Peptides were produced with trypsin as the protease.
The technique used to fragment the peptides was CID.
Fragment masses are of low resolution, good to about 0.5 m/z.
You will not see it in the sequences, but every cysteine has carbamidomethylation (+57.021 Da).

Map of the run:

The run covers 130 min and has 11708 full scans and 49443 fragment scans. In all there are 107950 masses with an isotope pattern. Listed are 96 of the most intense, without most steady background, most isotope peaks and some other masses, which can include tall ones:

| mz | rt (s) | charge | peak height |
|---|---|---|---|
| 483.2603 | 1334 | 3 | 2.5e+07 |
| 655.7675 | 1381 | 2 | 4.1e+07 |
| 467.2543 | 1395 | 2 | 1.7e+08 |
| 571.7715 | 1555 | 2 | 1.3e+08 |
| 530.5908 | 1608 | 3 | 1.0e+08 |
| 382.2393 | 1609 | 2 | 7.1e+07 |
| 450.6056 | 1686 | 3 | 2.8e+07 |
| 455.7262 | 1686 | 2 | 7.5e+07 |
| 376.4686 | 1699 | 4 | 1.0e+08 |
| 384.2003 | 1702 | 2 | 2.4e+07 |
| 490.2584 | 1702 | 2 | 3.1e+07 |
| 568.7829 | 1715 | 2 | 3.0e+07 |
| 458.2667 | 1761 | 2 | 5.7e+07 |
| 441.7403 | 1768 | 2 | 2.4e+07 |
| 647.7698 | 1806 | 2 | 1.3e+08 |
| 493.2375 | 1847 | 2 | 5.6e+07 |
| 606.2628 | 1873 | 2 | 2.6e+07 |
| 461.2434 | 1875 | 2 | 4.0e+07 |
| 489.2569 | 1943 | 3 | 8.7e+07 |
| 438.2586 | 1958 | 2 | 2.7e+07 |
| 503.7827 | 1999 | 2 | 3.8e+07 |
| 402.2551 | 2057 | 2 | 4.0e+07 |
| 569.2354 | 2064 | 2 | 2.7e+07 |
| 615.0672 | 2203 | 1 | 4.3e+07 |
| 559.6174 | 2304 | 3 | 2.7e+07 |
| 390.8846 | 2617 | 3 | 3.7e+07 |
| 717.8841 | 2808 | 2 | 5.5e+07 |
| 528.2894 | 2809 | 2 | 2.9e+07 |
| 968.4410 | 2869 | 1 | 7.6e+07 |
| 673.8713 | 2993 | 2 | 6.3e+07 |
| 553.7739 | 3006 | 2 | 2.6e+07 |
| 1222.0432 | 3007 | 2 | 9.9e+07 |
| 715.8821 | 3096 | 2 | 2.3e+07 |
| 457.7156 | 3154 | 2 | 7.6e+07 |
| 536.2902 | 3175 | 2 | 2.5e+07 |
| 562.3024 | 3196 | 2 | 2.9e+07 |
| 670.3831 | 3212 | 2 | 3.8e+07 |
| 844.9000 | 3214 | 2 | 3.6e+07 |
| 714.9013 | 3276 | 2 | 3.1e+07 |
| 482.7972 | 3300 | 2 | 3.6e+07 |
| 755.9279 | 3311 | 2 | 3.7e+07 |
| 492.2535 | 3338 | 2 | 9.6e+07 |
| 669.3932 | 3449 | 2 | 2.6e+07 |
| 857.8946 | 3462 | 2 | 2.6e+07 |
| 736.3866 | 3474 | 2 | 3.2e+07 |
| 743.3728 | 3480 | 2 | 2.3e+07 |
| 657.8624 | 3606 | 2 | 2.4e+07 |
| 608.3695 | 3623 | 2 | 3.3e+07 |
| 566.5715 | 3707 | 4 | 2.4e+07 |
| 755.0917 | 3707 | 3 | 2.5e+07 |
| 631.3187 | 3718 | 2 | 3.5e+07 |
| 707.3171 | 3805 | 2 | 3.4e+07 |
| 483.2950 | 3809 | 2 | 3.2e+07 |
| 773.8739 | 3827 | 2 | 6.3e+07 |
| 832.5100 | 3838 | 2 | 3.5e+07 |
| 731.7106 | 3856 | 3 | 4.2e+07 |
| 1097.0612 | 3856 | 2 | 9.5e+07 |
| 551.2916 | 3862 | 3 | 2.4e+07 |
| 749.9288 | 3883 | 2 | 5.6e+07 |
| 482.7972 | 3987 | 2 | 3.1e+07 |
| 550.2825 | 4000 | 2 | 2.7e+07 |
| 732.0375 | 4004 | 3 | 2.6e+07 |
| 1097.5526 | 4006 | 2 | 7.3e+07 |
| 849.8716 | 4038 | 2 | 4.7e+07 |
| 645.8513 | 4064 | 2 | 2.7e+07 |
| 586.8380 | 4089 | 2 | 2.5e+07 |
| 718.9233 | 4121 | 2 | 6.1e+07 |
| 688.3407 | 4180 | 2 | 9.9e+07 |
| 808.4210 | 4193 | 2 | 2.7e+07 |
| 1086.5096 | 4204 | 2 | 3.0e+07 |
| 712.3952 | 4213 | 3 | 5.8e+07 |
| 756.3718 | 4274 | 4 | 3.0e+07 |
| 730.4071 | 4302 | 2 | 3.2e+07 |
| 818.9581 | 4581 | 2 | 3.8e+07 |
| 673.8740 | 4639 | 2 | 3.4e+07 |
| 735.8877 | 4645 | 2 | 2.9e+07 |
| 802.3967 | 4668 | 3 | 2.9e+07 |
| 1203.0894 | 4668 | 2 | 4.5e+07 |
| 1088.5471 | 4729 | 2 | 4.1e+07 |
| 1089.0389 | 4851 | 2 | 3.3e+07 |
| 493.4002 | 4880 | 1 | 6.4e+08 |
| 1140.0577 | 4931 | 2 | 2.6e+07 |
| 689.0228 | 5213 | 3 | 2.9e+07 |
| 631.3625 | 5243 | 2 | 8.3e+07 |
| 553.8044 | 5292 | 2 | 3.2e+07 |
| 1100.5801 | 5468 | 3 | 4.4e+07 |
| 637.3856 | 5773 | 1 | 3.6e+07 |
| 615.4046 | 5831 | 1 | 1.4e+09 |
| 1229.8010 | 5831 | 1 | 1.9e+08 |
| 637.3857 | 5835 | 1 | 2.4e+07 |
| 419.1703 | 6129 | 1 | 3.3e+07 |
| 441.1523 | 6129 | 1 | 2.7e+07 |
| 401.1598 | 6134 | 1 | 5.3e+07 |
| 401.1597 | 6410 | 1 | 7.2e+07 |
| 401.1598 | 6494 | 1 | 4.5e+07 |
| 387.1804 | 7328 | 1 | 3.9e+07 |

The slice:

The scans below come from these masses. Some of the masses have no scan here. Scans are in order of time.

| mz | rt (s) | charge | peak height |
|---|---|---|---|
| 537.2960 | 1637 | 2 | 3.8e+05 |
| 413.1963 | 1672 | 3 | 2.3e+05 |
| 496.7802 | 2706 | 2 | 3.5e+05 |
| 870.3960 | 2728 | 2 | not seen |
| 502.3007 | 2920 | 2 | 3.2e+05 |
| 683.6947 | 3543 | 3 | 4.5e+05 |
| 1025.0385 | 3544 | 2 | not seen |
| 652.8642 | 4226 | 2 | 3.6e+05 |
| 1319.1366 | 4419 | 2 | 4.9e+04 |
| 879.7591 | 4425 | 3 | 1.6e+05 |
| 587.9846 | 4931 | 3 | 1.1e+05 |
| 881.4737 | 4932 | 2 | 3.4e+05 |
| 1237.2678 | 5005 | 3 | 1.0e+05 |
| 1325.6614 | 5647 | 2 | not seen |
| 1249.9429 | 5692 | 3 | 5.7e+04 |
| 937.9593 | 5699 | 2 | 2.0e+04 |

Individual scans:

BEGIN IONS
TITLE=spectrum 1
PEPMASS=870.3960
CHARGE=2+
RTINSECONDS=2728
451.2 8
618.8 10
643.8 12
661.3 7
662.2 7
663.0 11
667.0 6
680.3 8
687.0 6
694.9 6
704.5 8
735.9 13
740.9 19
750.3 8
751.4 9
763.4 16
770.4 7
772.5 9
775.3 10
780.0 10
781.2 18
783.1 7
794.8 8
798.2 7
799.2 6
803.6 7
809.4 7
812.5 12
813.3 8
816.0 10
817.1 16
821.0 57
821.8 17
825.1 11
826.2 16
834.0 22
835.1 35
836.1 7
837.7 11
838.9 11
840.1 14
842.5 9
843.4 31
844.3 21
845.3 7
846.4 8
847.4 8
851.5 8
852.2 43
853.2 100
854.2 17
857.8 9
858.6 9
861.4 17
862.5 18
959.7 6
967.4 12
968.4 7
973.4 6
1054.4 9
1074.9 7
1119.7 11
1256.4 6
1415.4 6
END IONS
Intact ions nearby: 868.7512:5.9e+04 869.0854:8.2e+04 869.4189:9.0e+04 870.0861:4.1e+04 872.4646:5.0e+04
Proposed peptide: VPQCNSSWTNDYIR
Estimated probability: 0.99
Annotated peaks:
451.2 → y3+
680.3 → y5+
781.2 → y6+
967.4 → y7+
1054.4 → y8+
772.5 → y12++
821.0 → y13++
763.4 → y6-H2O+ or y12-H2O++
861.4 → p-H2O++
968.4 → y7+ isotope

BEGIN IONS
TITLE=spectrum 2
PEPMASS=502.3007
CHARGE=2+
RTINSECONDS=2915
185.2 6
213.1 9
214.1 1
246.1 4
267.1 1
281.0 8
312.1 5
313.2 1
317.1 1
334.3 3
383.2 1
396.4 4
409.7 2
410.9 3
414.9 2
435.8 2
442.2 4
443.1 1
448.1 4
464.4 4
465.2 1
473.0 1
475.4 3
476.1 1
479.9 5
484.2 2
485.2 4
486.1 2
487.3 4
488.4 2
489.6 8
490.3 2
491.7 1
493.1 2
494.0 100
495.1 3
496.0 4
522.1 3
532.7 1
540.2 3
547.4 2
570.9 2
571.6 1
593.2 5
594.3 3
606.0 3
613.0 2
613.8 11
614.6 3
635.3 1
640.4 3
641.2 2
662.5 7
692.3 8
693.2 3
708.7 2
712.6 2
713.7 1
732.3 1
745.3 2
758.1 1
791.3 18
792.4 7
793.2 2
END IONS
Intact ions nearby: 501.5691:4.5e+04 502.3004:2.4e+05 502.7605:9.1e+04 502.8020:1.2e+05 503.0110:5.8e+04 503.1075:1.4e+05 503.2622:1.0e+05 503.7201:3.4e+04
Proposed peptide: LVVVEFAAR
Estimated probability: 0.99
Annotated peaks:
246.1 → y2+
593.2 → y5+
692.3 → y6+
791.3 → y7+
213.1 → b2+
312.1 → b3+
540.2 → b5+
185.2 → a2+
594.3 → y5+ isotope
693.2 → y6+ isotope
792.4 → y7+ isotope

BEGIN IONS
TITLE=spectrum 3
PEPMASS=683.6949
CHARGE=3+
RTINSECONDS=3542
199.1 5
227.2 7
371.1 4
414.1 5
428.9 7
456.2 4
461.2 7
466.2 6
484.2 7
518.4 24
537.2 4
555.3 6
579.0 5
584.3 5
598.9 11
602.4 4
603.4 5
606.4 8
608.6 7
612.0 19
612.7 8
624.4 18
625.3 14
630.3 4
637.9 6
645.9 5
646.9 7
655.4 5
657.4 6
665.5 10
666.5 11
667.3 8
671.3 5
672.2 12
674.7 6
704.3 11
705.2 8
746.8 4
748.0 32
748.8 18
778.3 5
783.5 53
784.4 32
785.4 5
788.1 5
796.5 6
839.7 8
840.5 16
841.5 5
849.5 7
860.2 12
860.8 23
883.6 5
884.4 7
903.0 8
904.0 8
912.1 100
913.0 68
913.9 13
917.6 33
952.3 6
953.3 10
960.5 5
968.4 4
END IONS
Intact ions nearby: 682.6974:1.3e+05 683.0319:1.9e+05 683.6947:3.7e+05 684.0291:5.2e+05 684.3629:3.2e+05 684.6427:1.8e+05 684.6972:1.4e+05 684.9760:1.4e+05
Proposed peptide: IIGSLASCPDPDVVHEVLK
Estimated probability: 0.99
Annotated peaks:
518.4 → y9++
748.0 → y13++
783.5 → y14++
883.6 → y16++
912.1 → y17++
227.2 → b2+
371.1 → b4+
484.2 → b5+
555.3 → b6+
903.0 → y17-H2O++
199.1 → a2+
624.4 → y11++ or b7-H2O+

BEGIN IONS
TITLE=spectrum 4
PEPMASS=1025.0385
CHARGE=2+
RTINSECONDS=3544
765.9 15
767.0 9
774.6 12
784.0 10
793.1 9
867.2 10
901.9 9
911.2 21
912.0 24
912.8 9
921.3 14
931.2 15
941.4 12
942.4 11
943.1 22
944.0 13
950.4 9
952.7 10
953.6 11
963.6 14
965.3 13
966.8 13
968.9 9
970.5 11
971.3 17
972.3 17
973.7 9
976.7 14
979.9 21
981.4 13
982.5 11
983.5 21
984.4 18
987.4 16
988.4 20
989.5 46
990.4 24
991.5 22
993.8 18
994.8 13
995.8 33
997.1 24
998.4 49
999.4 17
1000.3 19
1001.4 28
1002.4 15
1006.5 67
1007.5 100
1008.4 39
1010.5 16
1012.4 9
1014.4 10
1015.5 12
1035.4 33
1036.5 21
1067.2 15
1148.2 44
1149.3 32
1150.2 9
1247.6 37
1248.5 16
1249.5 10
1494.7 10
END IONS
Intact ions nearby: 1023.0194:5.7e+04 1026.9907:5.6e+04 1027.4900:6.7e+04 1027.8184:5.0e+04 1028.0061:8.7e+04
Proposed peptide: IIGSLASCPDPDVVHEVLK
Estimated probability: 0.90
Annotated peaks:
1035.4 → y9+
1247.6 → y11+
1494.7 → y13+
912.0 → y17++
1014.4 → b10+
1036.5 → y9+ isotope
1248.5 → y11+ isotope

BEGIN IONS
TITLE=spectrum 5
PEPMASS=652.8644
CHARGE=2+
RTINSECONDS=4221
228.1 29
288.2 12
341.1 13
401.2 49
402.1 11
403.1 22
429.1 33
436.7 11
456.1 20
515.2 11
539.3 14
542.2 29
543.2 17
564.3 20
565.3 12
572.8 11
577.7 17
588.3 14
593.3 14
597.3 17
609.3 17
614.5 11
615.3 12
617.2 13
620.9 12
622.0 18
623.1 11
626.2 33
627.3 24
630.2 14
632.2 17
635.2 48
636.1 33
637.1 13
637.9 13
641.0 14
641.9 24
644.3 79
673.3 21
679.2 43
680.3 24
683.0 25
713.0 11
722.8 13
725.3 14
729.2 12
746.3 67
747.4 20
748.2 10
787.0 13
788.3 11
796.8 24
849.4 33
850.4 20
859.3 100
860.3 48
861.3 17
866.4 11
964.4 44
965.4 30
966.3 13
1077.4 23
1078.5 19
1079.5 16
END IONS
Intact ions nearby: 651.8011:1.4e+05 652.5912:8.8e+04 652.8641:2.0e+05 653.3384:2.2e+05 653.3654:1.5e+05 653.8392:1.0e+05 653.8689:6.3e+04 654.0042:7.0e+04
Proposed peptide: ININ[Deamidated]GIDYILR
Estimated probability: 0.98
Annotated peaks:
288.2 → y2+
401.2 → y3+
564.3 → y4+
679.2 → y5+
849.4 → y7+
964.4 → y8+
539.3 → y9++
228.1 → b2+
341.1 → b3+
456.1 → b4+
626.2 → b6+
609.3 → b6-NH3+
402.1 → y3+ isotope
680.3 → y5+ isotope
850.4 → y7+ isotope
965.4 → y8+ isotope

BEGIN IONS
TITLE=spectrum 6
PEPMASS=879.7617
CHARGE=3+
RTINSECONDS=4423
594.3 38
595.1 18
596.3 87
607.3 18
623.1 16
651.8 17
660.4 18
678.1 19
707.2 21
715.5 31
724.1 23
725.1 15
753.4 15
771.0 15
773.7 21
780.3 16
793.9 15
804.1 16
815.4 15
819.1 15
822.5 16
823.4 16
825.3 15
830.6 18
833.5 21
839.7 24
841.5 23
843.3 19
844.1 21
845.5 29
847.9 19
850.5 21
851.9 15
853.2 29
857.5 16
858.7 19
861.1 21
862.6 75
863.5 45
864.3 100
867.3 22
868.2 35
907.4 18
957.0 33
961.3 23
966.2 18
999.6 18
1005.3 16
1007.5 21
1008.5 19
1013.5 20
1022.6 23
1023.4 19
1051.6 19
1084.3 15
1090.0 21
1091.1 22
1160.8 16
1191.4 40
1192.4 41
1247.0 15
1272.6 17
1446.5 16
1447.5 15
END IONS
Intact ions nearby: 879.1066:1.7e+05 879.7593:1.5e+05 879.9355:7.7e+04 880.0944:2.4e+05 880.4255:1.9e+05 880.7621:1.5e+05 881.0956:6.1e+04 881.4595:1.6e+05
Proposed peptide: AGTQTPTGFVMNLQPSEAEAGFDIR
Estimated probability: 0.75
Annotated peaks:
607.3 → y5+
678.1 → y6+
1007.5 → y9+
1191.4 → y11+
596.3 → y11++
773.7 → y14++
839.7 → y15++
1090.0 → y20++
1446.5 → b14+
724.1 → b14++
843.3 → b9-H2O+
594.3 → b12-H2O++
1447.5 → b14+ isotope

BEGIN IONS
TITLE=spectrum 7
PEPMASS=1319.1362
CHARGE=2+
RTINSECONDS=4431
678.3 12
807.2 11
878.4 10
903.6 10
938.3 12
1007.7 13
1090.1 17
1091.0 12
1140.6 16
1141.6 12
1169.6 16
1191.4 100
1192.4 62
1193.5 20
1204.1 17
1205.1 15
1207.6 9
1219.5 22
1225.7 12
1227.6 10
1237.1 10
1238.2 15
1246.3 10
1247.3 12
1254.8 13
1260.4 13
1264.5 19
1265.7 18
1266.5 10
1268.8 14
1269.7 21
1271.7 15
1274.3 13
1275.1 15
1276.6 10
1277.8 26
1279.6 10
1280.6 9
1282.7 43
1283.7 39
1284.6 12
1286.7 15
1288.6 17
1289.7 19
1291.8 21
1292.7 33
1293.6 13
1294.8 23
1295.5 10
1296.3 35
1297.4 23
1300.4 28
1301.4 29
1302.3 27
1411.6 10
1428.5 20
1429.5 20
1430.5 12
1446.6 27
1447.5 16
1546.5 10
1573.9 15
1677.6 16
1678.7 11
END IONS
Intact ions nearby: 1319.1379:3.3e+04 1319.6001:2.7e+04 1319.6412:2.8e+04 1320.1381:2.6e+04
Proposed peptide: AGTQTPTGFVMNLQPSEAEAGFDIR
Estimated probability: 0.99
Annotated peaks:
678.3 → y6+
807.2 → y7+
878.4 → y8+
1007.7 → y9+
1191.4 → y11+
1090.1 → y20++
1140.6 → y21++
1446.6 → b14+
1192.4 → y11+ isotope
1447.5 → b14+ isotope

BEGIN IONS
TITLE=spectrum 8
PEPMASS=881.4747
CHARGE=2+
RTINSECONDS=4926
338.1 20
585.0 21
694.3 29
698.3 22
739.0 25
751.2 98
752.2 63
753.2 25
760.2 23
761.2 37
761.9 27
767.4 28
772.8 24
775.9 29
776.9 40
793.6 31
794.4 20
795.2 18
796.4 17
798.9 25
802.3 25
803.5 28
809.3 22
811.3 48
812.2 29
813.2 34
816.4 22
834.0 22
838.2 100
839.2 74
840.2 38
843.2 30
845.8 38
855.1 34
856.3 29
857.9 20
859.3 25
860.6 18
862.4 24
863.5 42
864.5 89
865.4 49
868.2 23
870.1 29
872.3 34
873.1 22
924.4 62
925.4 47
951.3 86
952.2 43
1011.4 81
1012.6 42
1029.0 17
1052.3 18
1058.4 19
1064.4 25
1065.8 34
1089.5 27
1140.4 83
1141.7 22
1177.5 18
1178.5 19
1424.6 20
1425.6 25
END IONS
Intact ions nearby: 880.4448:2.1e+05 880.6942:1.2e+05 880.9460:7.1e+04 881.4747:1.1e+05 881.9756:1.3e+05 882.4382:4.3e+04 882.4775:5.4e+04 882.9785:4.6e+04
Proposed peptide: DIENILILSGDQLYR
Estimated probability: 0.99
Annotated peaks:
338.1 → y2+
694.3 → y5+
751.2 → y6+
838.2 → y7+
951.3 → y8+
1064.4 → y9+
1177.5 → y10+
767.4 → y13++
585.0 → b5+
698.3 → b6+
811.3 → b7+
924.4 → b8+
1011.4 → b9+
1424.6 → b13+
872.3 → p-H2O++
812.2 → b7+ isotope
952.2 → y8+ isotope
1012.6 → b9+ isotope

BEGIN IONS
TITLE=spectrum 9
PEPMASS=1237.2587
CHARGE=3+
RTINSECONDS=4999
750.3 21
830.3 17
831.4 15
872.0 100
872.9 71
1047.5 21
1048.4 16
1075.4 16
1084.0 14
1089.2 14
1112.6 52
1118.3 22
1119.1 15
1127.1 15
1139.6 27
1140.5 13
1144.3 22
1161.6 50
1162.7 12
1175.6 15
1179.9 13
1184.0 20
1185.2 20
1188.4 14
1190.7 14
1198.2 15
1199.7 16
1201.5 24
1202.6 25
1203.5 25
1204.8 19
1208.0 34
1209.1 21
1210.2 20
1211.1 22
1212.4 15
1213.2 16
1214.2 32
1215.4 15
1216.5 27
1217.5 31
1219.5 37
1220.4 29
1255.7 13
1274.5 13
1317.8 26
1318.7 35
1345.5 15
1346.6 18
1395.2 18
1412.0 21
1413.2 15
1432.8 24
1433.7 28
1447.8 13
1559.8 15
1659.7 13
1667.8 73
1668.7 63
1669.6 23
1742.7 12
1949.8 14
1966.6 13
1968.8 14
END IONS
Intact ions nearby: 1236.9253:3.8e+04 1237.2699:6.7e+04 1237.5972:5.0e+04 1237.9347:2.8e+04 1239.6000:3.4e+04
Proposed peptide: SSANVEDLAGMSAAGLYESIPN[Deamidated]VSPSNPTVFGNAVSR
Estimated probability: 0.30
Other candidates: SSAN[Deamidated]VEDLAGMSAAGLYESIPNVSPSNPTVFGNAVSR (confidence 0.10); SSANVEDLAGMSAAGLYESIPNVSPSN[Deamidated]PTVFGNAVSR (confidence 0.10)
Annotated peaks (top candidate):
750.3 → y7+
1047.5 → y10+
1161.6 → y11+
1345.5 → y13+
1432.8 → y14+
1175.6 → y22++
1203.5 → y23++
1447.8 → y29++
1075.4 → b11+
1139.6 → b23++
1216.5 → b13-NH3+
1048.4 → y10+ isotope
1162.7 → y11+ isotope

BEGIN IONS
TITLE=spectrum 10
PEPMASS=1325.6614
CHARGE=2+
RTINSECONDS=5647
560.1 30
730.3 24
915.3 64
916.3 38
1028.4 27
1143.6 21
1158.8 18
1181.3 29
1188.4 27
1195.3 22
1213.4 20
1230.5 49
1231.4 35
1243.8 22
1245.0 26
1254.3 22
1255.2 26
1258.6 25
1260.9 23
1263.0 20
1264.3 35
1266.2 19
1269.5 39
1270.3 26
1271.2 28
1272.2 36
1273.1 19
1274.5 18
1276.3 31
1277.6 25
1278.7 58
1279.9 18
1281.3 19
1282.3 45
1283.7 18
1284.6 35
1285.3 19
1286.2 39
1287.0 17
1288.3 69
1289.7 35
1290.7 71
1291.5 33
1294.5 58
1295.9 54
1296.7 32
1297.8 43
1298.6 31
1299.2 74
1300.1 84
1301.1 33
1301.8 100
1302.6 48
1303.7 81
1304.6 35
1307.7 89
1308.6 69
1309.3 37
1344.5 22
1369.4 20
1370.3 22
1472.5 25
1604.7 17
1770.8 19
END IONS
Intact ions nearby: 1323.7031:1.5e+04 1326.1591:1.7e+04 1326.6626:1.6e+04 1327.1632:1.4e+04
Proposed peptide: LSGMEISDLTMELSDLGQGLTQGVR
Estimated probability: 0.30
Other candidates: LSGMEISDLTMELSDIGQGLTQGVR (confidence 0.30); LSGMEISDLTMELSDLGQGITQGVR (confidence 0.30)
Annotated peaks (top candidate):
560.1 → y5+
730.3 → y7+
915.3 → y9+
1028.4 → y10+
1143.6 → y11+
1230.5 → y12+
1472.5 → y14+
1213.4 → y12-NH3+
1604.7 → b15-H2O+
916.3 → y9+ isotope
1231.4 → y12+ isotope

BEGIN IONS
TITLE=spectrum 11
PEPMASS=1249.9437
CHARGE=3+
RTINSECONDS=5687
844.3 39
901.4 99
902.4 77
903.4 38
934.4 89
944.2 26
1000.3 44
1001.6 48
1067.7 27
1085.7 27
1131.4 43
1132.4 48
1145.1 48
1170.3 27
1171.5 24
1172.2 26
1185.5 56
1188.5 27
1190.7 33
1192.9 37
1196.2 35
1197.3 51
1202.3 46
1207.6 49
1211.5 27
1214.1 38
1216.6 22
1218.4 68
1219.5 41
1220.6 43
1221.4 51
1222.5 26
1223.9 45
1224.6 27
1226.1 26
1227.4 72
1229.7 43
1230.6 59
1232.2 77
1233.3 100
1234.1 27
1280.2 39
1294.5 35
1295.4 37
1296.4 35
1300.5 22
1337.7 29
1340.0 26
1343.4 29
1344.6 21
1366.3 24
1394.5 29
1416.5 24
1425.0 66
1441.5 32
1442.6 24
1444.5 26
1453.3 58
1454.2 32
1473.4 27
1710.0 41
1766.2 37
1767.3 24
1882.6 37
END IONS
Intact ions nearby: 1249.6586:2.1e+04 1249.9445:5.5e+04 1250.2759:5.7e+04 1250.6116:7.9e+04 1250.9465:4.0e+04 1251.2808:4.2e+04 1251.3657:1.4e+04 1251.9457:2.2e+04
Proposed peptide: ESINSFQGVLDGKYDDLPEQAFYMVGGIDEVIAK
Estimated probability: 0.90
Annotated peaks:
844.3 → y8+
901.4 → y9+
1000.3 → y10+
1131.4 → y11+
1294.5 → y12+
1441.5 → y13+
1710.0 → y31++
1227.4 → b22++
944.2 → b9-H2O+
1300.5 → b23-NH3++ or b23-H2O++
1766.2 → y32++ or b32++
1442.6 → y13+ isotope

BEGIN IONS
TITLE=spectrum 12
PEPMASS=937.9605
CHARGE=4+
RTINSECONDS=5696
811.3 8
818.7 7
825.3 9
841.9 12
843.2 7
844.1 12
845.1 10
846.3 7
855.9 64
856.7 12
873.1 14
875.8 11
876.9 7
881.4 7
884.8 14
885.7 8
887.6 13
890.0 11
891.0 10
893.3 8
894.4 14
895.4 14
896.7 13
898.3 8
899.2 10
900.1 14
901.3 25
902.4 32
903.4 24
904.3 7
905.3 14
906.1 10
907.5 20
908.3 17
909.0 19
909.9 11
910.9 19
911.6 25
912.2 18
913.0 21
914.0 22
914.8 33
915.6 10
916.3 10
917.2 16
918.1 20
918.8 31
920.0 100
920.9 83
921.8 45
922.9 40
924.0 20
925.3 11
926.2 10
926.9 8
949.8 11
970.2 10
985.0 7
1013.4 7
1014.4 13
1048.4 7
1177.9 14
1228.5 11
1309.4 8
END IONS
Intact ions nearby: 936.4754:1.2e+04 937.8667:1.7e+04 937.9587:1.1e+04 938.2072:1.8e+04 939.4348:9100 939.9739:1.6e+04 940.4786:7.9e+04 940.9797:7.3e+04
Proposed peptide: unknown

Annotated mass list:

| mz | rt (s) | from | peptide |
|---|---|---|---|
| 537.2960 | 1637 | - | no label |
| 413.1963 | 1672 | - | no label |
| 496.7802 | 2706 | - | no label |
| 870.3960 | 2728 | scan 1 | VPQCNSSWTNDYIR |
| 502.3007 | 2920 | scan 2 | LVVVEFAAR |
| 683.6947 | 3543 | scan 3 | IIGSLASCPDPDVVHEVLK |
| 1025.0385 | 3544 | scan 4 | IIGSLASCPDPDVVHEVLK |
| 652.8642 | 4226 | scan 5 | ININ[Deamidated]GIDYILR |
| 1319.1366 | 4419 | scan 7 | AGTQTPTGFVMNLQPSEAEAGFDIR |
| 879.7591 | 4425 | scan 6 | AGTQTPTGFVMNLQPSEAEAGFDIR (uncertain) |
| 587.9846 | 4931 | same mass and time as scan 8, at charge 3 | DIENILILSGDQLYR |
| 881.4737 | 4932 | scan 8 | DIENILILSGDQLYR |
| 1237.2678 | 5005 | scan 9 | SSANVEDLAGMSAAGLYESIPN[Deamidated]VSPSNPTVFGNAVSR (only a guess) |
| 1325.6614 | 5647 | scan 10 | LSGMEISDLTMELSDLGQGLTQGVR (I or L uncertain) |
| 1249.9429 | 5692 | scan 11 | ESINSFQGVLDGKYDDLPEQAFYMVGGIDEVIAK |
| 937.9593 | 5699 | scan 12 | no label |